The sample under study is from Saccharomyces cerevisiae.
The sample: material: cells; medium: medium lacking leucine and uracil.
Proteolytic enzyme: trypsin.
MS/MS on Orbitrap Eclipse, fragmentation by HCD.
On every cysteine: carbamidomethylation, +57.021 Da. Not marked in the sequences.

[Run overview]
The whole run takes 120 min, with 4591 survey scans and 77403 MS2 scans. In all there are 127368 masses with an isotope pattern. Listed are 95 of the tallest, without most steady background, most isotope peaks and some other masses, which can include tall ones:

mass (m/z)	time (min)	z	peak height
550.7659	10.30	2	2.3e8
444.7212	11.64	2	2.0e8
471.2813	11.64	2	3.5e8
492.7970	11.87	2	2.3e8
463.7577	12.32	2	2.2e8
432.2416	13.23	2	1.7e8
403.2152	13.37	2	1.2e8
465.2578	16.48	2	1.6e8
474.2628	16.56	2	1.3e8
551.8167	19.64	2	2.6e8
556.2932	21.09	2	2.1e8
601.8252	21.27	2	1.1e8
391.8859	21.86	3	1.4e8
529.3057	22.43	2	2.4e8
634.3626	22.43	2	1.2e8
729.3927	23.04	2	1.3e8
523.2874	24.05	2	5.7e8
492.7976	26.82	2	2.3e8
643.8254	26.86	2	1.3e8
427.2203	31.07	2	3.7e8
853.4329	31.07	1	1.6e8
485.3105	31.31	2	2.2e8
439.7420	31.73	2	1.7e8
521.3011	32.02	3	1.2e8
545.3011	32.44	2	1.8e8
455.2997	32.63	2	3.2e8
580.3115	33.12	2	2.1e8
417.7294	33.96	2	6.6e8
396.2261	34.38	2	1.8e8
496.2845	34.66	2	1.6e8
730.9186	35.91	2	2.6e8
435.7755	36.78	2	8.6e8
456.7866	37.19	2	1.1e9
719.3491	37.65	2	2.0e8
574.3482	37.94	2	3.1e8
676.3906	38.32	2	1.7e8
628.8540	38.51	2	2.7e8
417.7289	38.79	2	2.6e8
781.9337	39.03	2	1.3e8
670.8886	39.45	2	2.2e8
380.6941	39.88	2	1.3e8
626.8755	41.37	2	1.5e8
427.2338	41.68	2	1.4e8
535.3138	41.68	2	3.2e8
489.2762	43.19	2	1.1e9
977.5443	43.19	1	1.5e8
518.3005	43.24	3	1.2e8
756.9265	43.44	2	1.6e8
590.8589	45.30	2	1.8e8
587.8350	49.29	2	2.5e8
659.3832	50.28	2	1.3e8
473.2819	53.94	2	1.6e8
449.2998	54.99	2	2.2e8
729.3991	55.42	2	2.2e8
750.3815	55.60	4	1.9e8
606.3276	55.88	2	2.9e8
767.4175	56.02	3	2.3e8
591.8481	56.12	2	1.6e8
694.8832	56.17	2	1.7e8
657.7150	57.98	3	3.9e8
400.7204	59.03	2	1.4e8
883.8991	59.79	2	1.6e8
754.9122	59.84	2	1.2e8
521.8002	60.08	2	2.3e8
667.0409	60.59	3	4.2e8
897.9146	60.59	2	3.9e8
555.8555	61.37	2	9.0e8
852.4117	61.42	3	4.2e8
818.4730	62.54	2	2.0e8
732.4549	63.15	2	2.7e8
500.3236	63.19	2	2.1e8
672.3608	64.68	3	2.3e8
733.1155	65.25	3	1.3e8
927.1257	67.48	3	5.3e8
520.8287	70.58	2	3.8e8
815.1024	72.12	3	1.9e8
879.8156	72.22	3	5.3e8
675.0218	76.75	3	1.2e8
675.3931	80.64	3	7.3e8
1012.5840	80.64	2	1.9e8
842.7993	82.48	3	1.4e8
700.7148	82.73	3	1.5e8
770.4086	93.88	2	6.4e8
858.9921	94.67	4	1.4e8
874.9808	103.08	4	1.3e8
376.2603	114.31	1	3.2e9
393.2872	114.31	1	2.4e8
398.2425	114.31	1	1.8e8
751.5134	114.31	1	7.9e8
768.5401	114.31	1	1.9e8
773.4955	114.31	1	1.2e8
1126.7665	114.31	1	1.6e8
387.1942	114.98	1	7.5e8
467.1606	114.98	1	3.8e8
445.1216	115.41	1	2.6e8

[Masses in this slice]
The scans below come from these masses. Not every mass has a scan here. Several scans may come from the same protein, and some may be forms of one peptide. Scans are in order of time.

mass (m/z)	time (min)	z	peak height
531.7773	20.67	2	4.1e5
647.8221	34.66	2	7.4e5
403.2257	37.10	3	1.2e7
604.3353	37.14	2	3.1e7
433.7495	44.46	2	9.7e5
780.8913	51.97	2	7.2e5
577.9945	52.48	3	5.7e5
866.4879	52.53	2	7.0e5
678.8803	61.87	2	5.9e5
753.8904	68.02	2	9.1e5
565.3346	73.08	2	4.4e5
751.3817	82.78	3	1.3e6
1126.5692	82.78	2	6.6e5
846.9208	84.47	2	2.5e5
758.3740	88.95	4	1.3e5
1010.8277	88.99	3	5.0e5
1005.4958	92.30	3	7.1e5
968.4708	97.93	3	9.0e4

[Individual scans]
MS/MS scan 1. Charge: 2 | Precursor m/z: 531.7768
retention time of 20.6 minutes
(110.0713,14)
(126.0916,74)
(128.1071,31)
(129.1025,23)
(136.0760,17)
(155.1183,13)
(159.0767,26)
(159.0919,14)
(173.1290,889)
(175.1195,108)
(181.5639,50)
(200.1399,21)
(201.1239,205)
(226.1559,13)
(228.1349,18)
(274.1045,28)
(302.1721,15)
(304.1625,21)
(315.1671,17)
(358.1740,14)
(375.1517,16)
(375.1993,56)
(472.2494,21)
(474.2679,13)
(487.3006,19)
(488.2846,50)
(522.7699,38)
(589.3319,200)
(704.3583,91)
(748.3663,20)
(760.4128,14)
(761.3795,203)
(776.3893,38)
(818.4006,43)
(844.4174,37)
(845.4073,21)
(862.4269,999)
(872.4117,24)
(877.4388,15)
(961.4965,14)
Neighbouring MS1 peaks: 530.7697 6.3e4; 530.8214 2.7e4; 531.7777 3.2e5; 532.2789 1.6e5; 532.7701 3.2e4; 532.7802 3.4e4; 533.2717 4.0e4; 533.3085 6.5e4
Fragment ions:
mz,ion
159.0767,int. TG
173.1290,a2
175.1195,y1
201.1239,b2
274.1045,int. TGD
302.1721,b3
304.1625,y2
358.1740,y3-NH3
375.1517,int. TGDT
375.1993,y3
472.2494,y9-H2O^2+
488.2846,y4
522.7699,p-H2O^2+
589.3319,y5
704.3583,y6
761.3795,y7
844.4174,y8-H2O
845.4073,y8-NH3
862.4269,y8
961.4965,y9
Rank 1: TVTGDTLAER (0.99)
Source protein: Dihydroxy-acid dehydratase, mitochondrial (ILV3, P39522)

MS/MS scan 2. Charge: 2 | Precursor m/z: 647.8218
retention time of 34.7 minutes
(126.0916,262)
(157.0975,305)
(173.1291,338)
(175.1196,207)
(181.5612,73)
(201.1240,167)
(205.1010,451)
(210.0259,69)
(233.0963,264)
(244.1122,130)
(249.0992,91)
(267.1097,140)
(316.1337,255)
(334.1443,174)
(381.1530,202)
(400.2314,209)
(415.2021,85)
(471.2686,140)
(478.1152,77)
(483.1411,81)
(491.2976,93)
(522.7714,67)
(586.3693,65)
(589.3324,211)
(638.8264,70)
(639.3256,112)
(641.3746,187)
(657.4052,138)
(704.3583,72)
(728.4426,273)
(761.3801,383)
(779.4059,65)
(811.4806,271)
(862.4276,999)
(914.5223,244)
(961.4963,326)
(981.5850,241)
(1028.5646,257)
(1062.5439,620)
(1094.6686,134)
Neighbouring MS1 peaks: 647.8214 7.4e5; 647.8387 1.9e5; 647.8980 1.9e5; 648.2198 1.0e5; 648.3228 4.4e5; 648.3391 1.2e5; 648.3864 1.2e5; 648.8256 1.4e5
Relative to scan 1, the neutral mass is about 232.09 Da heavier. Recurring here: that scan's y1, y5, y6, y7, y8 and y9.
Fragment ions:
mz,ion
173.1291,int. TV-CO
175.1196,y1
201.1240,int. TV
205.1010,a2
233.0963,b2
316.1337,b3-H2O
334.1443,b3
415.2021,b4-H2O
522.7714,y10-H2O^2+
589.3324,y5
704.3583,y6
761.3801,y7
862.4276,y8
961.4963,y9
1062.5439,y10
Rank 1: TMTVTGDTLAER (0.99)
Source protein: Dihydroxy-acid dehydratase, mitochondrial (ILV3, P39522)

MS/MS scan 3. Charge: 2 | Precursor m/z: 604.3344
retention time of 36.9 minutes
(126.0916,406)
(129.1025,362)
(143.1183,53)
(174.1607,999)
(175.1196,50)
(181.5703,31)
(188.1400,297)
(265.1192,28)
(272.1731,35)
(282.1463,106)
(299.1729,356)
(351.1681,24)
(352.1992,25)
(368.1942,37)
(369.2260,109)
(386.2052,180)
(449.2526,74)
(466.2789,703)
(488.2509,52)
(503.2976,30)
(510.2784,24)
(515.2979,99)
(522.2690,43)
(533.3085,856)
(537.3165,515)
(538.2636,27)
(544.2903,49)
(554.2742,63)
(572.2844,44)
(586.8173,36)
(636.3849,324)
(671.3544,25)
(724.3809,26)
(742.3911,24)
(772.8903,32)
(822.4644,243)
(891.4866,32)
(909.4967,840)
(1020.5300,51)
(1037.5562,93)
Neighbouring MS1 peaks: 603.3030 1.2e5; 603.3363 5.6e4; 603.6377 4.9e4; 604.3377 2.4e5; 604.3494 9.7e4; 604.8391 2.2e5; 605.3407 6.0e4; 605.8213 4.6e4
Fragment ions:
mz,ion
126.0916,immonium K(ac)-NH3
143.1183,a1
175.1196,y1
272.1731,y2
282.1463,b2-NH3
299.1729,b2
352.1992,y3-NH3
368.1942,b3-H2O
369.2260,y3
386.2052,b3
449.2526,y4-NH3
466.2789,y4
510.2784,y9-H2O^2+
537.3165,y5
544.2903,a4
554.2742,b4-H2O
572.2844,b4
636.3849,y6
671.3544,b5
724.3809,b6-H2O
742.3911,b6
822.4644,y7
891.4866,y8-H2O
909.4967,y8
1020.5300,y9-NH3
1037.5562,y9
Rank 1: K[Acetyl]QSWVAPPPR (0.99)
Source protein: Dihydroxy-acid dehydratase, mitochondrial (ILV3, P39522)

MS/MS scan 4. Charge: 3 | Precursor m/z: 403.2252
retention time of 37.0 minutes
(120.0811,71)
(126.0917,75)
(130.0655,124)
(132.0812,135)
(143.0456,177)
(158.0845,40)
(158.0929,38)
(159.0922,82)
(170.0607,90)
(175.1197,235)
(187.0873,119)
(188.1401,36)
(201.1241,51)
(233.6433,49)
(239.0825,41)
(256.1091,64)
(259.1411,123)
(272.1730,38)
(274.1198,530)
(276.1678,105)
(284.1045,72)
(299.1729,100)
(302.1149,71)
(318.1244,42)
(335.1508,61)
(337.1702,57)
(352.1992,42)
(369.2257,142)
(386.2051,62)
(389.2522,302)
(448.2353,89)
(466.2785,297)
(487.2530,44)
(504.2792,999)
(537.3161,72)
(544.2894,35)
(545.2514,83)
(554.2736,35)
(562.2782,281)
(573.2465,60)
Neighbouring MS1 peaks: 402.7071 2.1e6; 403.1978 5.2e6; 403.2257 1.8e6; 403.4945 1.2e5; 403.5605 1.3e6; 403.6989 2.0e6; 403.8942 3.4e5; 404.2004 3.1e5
Same neutral mass as scan 3, at another charge and at about the same time. The peaks in common include that scan's b2, b3, y1, y2, y3, y4 and y5.
Fragment ions:
mz,ion
126.0917,immonium K(ac)-NH3
158.0929,y1-NH3
159.0922,immonium W
175.1197,y1
233.6433,y4^2+
272.1730,y2
299.1729,b2
352.1992,y3-NH3
369.2257,y3
386.2051,b3
466.2785,y4
537.3161,y5
554.2736,b4-H2O
Rank 1: K[Acetyl]QSWVAPPPR (0.98)
Source protein: Dihydroxy-acid dehydratase, mitochondrial (ILV3, P39522)

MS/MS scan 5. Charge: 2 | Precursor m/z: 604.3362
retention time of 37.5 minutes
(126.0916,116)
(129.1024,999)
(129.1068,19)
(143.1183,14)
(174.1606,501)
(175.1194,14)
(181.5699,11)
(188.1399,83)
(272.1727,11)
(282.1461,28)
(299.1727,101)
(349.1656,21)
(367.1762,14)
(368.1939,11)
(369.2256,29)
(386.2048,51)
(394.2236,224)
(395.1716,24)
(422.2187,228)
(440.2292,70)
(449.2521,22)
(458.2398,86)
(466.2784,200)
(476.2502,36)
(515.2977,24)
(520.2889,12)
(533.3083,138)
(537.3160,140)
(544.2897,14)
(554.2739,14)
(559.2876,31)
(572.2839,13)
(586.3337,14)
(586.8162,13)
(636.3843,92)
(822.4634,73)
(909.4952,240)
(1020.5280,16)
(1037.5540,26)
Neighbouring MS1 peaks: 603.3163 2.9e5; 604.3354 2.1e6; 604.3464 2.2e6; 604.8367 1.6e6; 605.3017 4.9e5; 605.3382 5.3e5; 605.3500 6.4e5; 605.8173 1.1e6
The same precursor as scan 3. The peaks in common include scan 3's y2, y3, y4, y5, y6, y7, y8 and y9.
Fragment ions:
mz,ion
126.0916,immonium K(ac)-NH3
143.1183,a1
175.1194,y1
272.1727,y2
282.1461,b2-NH3
299.1727,b2
368.1939,b3-H2O
369.2256,y3
386.2048,b3
449.2521,y4-NH3
466.2784,y4
520.2889,y5-NH3
537.3160,y5
544.2897,a4
554.2739,b4-H2O
572.2839,b4
636.3843,y6
822.4634,y7
909.4952,y8
1020.5280,y9-NH3
1037.5540,y9
Rank 1: K[Acetyl]QSWVAPPPR (0.95)
Source protein: Dihydroxy-acid dehydratase, mitochondrial (ILV3, P39522)

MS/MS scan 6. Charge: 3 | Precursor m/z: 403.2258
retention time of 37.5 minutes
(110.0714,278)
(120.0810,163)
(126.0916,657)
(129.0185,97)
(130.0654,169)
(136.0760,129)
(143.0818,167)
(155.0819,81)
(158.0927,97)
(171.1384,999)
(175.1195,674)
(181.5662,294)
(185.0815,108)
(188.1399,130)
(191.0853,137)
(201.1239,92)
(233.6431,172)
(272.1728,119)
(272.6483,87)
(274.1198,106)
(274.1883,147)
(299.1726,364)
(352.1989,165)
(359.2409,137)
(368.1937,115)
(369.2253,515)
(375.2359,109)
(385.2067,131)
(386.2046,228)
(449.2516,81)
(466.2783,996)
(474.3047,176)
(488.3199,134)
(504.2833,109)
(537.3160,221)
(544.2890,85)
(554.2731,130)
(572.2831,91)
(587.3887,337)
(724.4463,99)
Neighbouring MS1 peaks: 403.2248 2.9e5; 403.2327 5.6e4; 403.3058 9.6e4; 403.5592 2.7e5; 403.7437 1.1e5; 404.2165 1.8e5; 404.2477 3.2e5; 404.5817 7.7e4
Same neutral mass as scan 3, at another charge. Shared peaks include that scan's b2, b3, b4, y1, y2, y3, y4 and y5.
Fragment ions:
mz,ion
126.0916,immonium K(ac)-NH3
158.0927,y1-NH3
175.1195,y1
233.6431,y4^2+
272.1728,y2
274.1198,int. SW
299.1726,b2
352.1989,y3-NH3
368.1937,b3-H2O
369.2253,y3
386.2046,b3
449.2516,y4-NH3
466.2783,y4
537.3160,y5
544.2890,a4
554.2731,b4-H2O
572.2831,b4
Rank 1: K[Acetyl]QSWVAPPPR (0.98)
Source protein: Dihydroxy-acid dehydratase, mitochondrial (ILV3, P39522)

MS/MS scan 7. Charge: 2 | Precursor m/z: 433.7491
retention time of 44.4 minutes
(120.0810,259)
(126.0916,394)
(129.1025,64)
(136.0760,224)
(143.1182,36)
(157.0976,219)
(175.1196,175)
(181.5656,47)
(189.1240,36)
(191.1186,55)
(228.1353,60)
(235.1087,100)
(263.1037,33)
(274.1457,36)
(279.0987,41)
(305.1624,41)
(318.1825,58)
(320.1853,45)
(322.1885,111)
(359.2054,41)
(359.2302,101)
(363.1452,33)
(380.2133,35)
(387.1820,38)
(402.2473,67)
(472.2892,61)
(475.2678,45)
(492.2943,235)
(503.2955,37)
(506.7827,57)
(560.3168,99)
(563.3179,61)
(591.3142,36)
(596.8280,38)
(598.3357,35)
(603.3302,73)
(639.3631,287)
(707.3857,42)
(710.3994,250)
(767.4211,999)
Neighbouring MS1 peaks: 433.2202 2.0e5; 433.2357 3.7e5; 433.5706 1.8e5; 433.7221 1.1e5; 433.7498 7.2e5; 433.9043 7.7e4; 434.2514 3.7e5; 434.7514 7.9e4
Fragment ions:
mz,ion
120.0810,immonium F
126.0916,immonium K(ac)-NH3
129.1025,a2
143.1182,immonium K(ac)
157.0976,b2
175.1196,y1
228.1353,b3
305.1624,y2-NH3
318.1825,int. FK[Acetyl]
320.1853,y4^2+
322.1885,y2
475.2678,y3-NH3
492.2943,y3
639.3631,y4
710.3994,y5
767.4211,y6
Rank 1: VGAFK[Acetyl]FR (0.99)
Source protein: L-threo-3-hydroxyaspartate ammonia-lyase (SRY1, P36007)

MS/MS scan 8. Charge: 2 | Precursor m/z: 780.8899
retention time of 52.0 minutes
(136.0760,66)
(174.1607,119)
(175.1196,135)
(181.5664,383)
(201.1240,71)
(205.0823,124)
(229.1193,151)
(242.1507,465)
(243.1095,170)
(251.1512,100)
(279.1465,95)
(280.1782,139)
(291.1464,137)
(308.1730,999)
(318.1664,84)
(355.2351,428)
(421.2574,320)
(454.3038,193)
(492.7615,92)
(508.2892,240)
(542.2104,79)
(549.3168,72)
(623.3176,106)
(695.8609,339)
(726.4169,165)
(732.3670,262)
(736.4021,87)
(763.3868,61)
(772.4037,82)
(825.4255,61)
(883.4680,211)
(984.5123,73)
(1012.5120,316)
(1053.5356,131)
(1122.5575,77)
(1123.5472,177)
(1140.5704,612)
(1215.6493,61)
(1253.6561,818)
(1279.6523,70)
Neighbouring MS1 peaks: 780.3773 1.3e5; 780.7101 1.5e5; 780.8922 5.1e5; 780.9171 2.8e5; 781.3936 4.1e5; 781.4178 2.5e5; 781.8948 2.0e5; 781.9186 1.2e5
Fragment ions:
mz,ion
205.0823,y2
242.1507,b2
318.1664,y3
355.2351,b3
454.3038,b4
492.7615,b10^2+
726.4169,b7
984.5123,b10
Rank 1: AK[Acetyl]LVSNASNGCVLDA (0.98)
Source protein: Dihydroxy-acid dehydratase, mitochondrial (ILV3, P39522)

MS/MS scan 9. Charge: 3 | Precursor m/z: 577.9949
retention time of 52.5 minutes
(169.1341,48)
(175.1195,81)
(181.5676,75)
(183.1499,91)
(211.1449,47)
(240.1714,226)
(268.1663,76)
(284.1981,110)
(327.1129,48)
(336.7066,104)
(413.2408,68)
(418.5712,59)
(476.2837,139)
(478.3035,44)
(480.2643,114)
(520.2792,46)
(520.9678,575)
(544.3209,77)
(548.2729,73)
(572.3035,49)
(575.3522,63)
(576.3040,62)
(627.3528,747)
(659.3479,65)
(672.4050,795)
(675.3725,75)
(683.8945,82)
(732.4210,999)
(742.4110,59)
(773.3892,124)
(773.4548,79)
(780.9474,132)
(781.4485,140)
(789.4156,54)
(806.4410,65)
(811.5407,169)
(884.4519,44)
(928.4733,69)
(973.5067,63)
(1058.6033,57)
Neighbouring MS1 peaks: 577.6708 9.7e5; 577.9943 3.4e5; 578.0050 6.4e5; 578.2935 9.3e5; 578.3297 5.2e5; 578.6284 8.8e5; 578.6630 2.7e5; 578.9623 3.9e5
Fragment ions:
mz,ion
175.1195,y1
284.1981,b2
336.7066,y6^2+
413.2408,b3
476.2837,y4
480.2643,b7^2+
575.3522,y5
576.3040,b4
672.4050,y6
675.3725,b5
773.4548,y7
789.4156,b6
Rank 1: IK[Acetyl]EYVNK[Acetyl]TPVLTSR (0.75) / [Acetyl]-IKEYVNK[Acetyl]TPVLTSR (0.05)
Source protein: L-threo-3-hydroxyaspartate ammonia-lyase (SRY1, P36007), if the peptide is right

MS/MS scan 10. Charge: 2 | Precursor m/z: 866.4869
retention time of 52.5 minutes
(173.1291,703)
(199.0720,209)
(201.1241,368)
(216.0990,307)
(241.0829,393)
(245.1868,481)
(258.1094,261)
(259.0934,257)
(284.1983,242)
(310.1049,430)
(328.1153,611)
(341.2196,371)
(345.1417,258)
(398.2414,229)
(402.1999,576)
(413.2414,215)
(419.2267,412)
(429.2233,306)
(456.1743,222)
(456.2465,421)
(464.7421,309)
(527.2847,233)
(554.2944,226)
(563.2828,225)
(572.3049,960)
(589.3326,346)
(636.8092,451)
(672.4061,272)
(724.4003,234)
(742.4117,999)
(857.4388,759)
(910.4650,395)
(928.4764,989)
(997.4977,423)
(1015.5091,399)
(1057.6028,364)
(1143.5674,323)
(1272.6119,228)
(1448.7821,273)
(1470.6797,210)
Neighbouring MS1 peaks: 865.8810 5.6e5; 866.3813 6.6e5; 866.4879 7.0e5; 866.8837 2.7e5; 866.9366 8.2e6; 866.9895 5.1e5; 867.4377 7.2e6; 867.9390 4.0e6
Fragment ions:
mz,ion
284.1983,b2
413.2414,b3
672.4061,y6
1057.6028,y9
1448.7821,y12
Rank 1: IK[Acetyl]EYVNK[Acetyl]TPVLTSR (0.40)
Source protein: L-threo-3-hydroxyaspartate ammonia-lyase (SRY1, P36007), if the peptide is right

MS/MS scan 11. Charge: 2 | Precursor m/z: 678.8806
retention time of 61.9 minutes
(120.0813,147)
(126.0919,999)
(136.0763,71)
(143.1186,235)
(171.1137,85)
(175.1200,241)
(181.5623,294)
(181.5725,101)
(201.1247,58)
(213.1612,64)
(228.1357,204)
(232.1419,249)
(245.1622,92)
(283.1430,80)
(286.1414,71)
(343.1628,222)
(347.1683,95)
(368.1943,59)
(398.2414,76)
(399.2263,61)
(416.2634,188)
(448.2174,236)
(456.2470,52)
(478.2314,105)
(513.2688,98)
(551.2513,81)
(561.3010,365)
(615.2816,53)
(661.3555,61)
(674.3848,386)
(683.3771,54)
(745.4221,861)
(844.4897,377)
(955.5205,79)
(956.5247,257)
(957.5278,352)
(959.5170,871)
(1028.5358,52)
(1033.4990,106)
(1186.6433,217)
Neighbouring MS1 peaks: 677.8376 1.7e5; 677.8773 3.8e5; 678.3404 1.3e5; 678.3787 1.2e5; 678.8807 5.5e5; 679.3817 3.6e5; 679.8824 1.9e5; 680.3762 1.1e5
Fragment ions:
mz,ion
126.0919,immonium K(ac)-NH3
143.1186,a2
171.1137,b2
175.1200,y1
228.1357,b3
232.1419,y2
286.1414,int. K[Acetyl]D
343.1628,int. GK[Acetyl]D
347.1683,y3
398.2414,b4
399.2263,int. DVAL
448.2174,y4
456.2470,int. LGK[Acetyl]D
513.2688,b5
561.3010,y5
674.3848,y6
683.3771,b7
745.4221,y7
844.4897,y8
959.5170,y9
1186.6433,y11
Rank 1: GLGK[Acetyl]DVALLTDGR (0.99)
Source protein: Dihydroxy-acid dehydratase, mitochondrial (ILV3, P39522)

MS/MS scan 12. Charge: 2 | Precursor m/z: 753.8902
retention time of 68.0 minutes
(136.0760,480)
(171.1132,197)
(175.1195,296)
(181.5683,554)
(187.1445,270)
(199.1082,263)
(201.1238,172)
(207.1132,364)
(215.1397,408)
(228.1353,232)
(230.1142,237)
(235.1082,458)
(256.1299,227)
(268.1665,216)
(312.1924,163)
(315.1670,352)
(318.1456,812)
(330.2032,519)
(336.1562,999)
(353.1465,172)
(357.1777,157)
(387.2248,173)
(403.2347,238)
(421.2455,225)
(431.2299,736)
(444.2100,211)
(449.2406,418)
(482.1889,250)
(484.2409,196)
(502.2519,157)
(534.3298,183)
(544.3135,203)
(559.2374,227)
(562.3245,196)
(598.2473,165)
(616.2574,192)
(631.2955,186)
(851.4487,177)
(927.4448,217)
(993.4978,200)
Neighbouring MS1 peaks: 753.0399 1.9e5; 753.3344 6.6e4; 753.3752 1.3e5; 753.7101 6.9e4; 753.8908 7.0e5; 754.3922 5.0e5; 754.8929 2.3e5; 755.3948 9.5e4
Fragment ions:
mz,ion
136.0760,immonium Y
171.1132,int. PT-CO
199.1082,int. PT
201.1238,int. IS
207.1132,a2
215.1397,y2-H2O
228.1353,int. GK[Acetyl]
235.1082,b2
256.1299,int. GPT
312.1924,y3-H2O
315.1670,int. SGK[Acetyl]
318.1456,b3-H2O
330.2032,y3
336.1562,b3
357.1777,int. GK[Acetyl]E
387.2248,y4
421.2455,a4
431.2299,b4-H2O
444.2100,int. SGK[Acetyl]E
449.2406,b4
484.2409,y5-H2O
502.2519,y5
534.3298,a5
544.3135,b5-H2O
562.3245,b5
631.2955,y6
927.4448,y9-H2O
Rank 1: YATLISGK[Acetyl]EDGPTI (0.99)
Source protein: L-threo-3-hydroxyaspartate ammonia-lyase (SRY1, P36007)

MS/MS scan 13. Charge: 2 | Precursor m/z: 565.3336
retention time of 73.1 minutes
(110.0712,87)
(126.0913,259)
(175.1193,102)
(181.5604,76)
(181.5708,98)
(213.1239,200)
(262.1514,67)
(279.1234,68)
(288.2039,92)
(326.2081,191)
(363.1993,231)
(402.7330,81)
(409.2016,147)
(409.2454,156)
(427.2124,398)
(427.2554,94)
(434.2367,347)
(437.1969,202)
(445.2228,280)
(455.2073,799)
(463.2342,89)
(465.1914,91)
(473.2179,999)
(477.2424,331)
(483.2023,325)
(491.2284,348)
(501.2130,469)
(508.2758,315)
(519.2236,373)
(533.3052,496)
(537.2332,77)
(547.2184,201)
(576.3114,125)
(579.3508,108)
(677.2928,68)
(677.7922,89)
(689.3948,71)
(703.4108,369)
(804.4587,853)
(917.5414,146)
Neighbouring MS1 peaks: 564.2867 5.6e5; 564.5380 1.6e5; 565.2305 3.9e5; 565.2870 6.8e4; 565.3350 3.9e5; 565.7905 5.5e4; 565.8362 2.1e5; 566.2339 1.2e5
Fragment ions:
mz,ion
126.0913,immonium K(ac)-NH3
175.1193,y1
213.1239,b2
262.1514,y2
326.2081,b3
363.1993,y3
402.7330,y7^2+
409.2454,b4-H2O
427.2554,b4
434.2367,y4
533.3052,y5
579.3508,b5-H2O
703.4108,y6
804.4587,y7
917.5414,y8
Rank 1: [Acetyl]-GLLTK[Acetyl]VATSR (0.99)
Source protein: Dihydroxy-acid dehydratase, mitochondrial (ILV3, P39522)

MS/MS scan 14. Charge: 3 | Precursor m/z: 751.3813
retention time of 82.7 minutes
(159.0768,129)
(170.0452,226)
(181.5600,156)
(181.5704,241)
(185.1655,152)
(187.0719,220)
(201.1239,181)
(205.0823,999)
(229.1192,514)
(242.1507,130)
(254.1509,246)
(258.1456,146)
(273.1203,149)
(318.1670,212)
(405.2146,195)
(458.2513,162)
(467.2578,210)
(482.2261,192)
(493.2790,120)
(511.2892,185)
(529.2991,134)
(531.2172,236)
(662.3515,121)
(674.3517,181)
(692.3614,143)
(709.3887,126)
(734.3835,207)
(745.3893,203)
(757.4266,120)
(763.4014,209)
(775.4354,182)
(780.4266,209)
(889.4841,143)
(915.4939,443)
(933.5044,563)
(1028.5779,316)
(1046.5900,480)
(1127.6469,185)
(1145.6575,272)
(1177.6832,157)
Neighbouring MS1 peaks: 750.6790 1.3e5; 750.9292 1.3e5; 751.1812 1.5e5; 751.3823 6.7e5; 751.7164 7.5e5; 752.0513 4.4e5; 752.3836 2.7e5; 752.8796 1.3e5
Relative to scan 8, the neutral mass is about 691.36 Da heavier. Shared peaks include that scan's y2 and y3. Shifted by that mass: scan 8's b2 to 933.5044 (b8 here), b3 to 1046.5900 (b9 here), b4 to 1145.6575 (b10 here).
Fragment ions:
mz,ion
159.0768,b2
187.0719,y2-H2O
201.1239,int. LS
205.0823,y2
229.1192,int. LD
242.1507,int. AK[Acetyl]
254.1509,b3-H2O
258.1456,int. SK[Acetyl]
273.1203,int. SNA
318.1670,y3
405.2146,int. K[Acetyl]YA
458.2513,b8-H2O^2+
467.2578,b8^2+
511.2892,b5-H2O
529.2991,b5
674.3517,b6-H2O
692.3614,b6
709.3887,b13^2+
763.4014,b7
915.4939,b8-H2O
933.5044,b8
1028.5779,b9-H2O
1046.5900,b9
1127.6469,b10-H2O
1145.6575,b10
Rank 1: GTLSK[Acetyl]YAK[Acetyl]LVSNASNGCVLDA (0.90)
Source protein: Dihydroxy-acid dehydratase, mitochondrial (ILV3, P39522)

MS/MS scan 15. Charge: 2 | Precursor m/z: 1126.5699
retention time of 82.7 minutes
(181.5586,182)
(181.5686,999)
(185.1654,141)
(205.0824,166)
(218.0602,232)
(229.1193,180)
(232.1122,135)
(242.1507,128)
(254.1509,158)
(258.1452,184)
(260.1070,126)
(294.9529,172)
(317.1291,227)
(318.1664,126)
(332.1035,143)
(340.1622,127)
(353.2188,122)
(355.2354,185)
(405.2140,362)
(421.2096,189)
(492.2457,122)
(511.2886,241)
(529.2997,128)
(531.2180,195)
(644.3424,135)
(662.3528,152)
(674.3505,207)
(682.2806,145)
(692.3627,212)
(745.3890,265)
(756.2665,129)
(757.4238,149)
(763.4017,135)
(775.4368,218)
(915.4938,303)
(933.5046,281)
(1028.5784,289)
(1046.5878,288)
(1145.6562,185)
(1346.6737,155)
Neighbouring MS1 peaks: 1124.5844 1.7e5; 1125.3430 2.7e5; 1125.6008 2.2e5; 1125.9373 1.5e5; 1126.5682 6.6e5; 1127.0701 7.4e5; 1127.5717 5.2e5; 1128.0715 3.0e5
Fragment ions:
mz,ion
205.0824,y2
254.1509,b3-H2O
317.1291,int. GCV
318.1664,y3
332.1035,int. NGC
355.2354,int. AK[Acetyl]L
405.2140,int. K[Acetyl]YA
421.2096,int. SK[Acetyl]Y
492.2457,int. SK[Acetyl]YA
511.2886,b5-H2O
529.2997,b5
674.3505,b6-H2O
692.3627,b6
745.3890,b7-H2O
763.4017,b7
915.4938,b8-H2O
933.5046,b8
1028.5784,b9-H2O
1046.5878,b9
1145.6562,b10
Rank 1: GTLSK[Acetyl]YAK[Acetyl]LVSNASNGCVLDA (0.40)
Source protein: Dihydroxy-acid dehydratase, mitochondrial (ILV3, P39522), if the peptide is right

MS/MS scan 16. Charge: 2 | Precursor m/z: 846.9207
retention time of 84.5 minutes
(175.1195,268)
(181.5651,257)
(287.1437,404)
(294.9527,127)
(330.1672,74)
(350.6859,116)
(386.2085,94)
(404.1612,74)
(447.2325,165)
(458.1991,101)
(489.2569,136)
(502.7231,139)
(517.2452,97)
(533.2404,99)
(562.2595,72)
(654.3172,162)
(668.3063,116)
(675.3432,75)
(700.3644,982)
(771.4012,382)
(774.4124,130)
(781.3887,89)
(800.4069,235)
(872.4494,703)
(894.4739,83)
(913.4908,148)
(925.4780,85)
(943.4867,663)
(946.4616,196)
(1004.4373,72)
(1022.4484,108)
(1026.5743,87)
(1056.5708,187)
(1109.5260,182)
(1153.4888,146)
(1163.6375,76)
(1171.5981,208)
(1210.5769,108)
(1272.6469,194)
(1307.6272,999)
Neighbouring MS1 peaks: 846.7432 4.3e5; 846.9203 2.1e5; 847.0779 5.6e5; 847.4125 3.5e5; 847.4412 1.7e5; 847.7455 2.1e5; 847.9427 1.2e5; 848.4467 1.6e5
Fragment ions:
mz,ion
175.1195,y1
287.1437,b2
386.2085,b3
447.2325,y4
562.2595,y5
654.3172,y12^2+
675.3432,y6
774.4124,y7
946.4616,y9
1109.5260,y10
1210.5769,y11
1307.6272,y12
Rank 1: [Acetyl]-MIVPTYGDVLDASNR (0.99)
Source protein: L-threo-3-hydroxyaspartate ammonia-lyase (SRY1, P36007)

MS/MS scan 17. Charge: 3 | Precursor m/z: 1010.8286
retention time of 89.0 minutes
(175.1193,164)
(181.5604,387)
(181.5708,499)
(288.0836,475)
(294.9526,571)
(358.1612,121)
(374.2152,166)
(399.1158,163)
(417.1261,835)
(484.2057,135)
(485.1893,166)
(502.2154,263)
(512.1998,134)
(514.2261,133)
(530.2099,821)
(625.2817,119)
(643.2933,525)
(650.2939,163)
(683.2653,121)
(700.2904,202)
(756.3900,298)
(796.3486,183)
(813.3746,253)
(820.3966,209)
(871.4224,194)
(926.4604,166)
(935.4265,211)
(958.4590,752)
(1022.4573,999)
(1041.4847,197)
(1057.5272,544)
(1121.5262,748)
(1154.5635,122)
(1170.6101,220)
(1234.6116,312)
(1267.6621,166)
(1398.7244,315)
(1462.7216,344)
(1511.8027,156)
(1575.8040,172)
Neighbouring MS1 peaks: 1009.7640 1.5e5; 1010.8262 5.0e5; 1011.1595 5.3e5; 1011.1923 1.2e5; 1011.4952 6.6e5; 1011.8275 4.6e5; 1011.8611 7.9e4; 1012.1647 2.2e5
Fragment ions:
mz,ion
175.1193,y1
288.0836,b3
358.1612,int. DEI
374.2152,y3
399.1158,b4-H2O
417.1261,b4
502.2154,a5
512.1998,b5-H2O
514.2261,int. DNNK[Acetyl]
530.2099,b5
625.2817,b6-H2O
643.2933,b6
650.2939,y5
820.3966,y6
871.4224,y7-CH4SO
935.4265,y7
958.4590,y8-CH4SO
1022.4573,y8
1057.5272,y9-CH4SO
1121.5262,y9
1170.6101,y10-CH4SO
1234.6116,y10
1398.7244,y12-CH4SO
1462.7216,y12
1511.8027,y13-CH4SO
1575.8040,y13
Rank 1: DGDEIIIDADNNK[Acetyl]IDLLVSDK[Acetyl]EM[Oxidation]AQR (0.90)
Source protein: Dihydroxy-acid dehydratase, mitochondrial (ILV3, P39522)

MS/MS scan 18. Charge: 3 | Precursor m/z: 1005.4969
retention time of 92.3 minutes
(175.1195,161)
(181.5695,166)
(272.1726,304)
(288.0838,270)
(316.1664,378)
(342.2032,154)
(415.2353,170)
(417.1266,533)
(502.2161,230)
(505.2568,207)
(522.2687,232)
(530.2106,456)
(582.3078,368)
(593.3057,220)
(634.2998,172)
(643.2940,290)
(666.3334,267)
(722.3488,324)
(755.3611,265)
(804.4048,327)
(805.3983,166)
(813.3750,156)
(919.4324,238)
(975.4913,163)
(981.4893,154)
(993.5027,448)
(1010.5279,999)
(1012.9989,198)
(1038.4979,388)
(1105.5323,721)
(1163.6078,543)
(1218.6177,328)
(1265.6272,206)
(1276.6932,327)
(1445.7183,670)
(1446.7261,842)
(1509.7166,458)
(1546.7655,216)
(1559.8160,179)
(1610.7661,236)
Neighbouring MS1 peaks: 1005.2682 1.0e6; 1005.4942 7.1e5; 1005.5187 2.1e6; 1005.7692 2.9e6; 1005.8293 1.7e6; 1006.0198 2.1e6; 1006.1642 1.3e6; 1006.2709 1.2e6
Compared with scan 17, this peptide measures about 16.00 Da lighter. Recurring here: that scan's b3, b4, b5, b6 and y1. Moved by the same mass: that scan's y5 to 634.2998, y6 to 804.4048, y7 to 919.4324, y9 to 1105.5323, y10 to 1218.6177.
Fragment ions:
mz,ion
175.1195,y1
288.0838,b3
342.2032,int. IID
417.1266,b4
502.2161,a5
505.2568,y4
530.2106,b5
634.2998,y5
643.2940,b6
804.4048,y6
919.4324,y7
1105.5323,y9
1218.6177,y10
1446.7261,y12
1559.8160,y13
Rank 1: DGDEIIIDADNNK[Acetyl]IDLLVSDK[Acetyl]EMAQR (0.85)
Source protein: Dihydroxy-acid dehydratase, mitochondrial (ILV3, P39522)

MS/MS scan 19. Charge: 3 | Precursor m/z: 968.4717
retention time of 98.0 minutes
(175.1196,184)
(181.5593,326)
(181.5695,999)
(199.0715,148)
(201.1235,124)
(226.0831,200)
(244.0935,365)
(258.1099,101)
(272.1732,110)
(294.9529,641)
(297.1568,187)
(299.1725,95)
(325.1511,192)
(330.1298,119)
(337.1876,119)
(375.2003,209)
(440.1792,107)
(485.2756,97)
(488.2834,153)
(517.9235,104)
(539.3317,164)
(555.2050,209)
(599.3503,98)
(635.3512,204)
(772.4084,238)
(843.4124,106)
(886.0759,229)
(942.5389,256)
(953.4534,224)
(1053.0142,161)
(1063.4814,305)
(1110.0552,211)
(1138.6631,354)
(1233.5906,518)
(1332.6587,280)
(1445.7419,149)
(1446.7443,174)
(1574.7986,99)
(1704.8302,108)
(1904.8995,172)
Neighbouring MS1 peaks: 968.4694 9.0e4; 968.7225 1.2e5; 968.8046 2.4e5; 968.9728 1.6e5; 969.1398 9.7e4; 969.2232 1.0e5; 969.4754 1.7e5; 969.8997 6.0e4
Fragment ions:
mz,ion
175.1196,y1
201.1235,int. TV
226.0831,b2-H2O
244.0935,b2
258.1099,int. QE
325.1511,b3-H2O
330.1298,int. VDD
375.2003,y3
440.1792,b4-H2O
488.2834,y4
555.2050,b5-H2O
635.3512,y5
772.4084,y6
843.4124,y13-NH3^2+
1053.0142,y17^2+
1063.4814,y8
1233.5906,y9
1332.6587,y10
1445.7419,y11
1446.7443,y11 13C
1574.7986,y12
1904.8995,y15
Rank 1: ENVDDILTVSDQELVK[Acetyl]CMHFLAER (0.99)
Source protein: L-threo-3-hydroxyaspartate ammonia-lyase (SRY1, P36007)

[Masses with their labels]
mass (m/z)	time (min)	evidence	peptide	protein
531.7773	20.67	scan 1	TVTGDTLAER	ILV3
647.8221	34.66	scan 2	TMTVTGDTLAER	ILV3
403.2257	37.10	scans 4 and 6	K[Acetyl]QSWVAPPPR	ILV3
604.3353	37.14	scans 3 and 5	K[Acetyl]QSWVAPPPR	ILV3
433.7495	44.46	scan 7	VGAFK[Acetyl]FR	SRY1
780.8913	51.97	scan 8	AK[Acetyl]LVSNASNGCVLDA	ILV3
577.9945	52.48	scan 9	IK[Acetyl]EYVNK[Acetyl]TPVLTSR (uncertain)	SRY1, if the peptide is right
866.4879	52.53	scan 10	IK[Acetyl]EYVNK[Acetyl]TPVLTSR (only a guess)	SRY1, if the peptide is right
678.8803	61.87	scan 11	GLGK[Acetyl]DVALLTDGR	ILV3
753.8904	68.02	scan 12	YATLISGK[Acetyl]EDGPTI	SRY1
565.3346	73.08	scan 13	[Acetyl]-GLLTK[Acetyl]VATSR	ILV3
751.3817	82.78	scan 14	GTLSK[Acetyl]YAK[Acetyl]LVSNASNGCVLDA	ILV3
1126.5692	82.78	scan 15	GTLSK[Acetyl]YAK[Acetyl]LVSNASNGCVLDA (only a guess)	ILV3, if the peptide is right
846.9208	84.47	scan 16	[Acetyl]-MIVPTYGDVLDASNR	SRY1
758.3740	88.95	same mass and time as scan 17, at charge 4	DGDEIIIDADNNK[Acetyl]IDLLVSDK[Acetyl]EM[Oxidation]AQR	ILV3
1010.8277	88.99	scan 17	DGDEIIIDADNNK[Acetyl]IDLLVSDK[Acetyl]EM[Oxidation]AQR	ILV3
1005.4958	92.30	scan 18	DGDEIIIDADNNK[Acetyl]IDLLVSDK[Acetyl]EMAQR	ILV3
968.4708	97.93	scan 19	ENVDDILTVSDQELVK[Acetyl]CMHFLAER	SRY1

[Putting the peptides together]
- Scans 1, 2, 3, 4, 5, 6, 8, 11, 13, 14, 17 and 18: 8 peptides of Dihydroxy-acid dehydratase, mitochondrial (ILV3, P39522). These scans cover residues 2-11, 367-378, 486-498, 526-561 and 565-585 of its 585 residues. Scan 15 may belong here too.
- Scans 7, 12, 16 and 19: 4 peptides of L-threo-3-hydroxyaspartate ammonia-lyase (SRY1, P36007). These scans cover residues 1-15, 49-55, 248-271 and 313-326 of its 326 residues. Scans 9 and 10 may belong here too.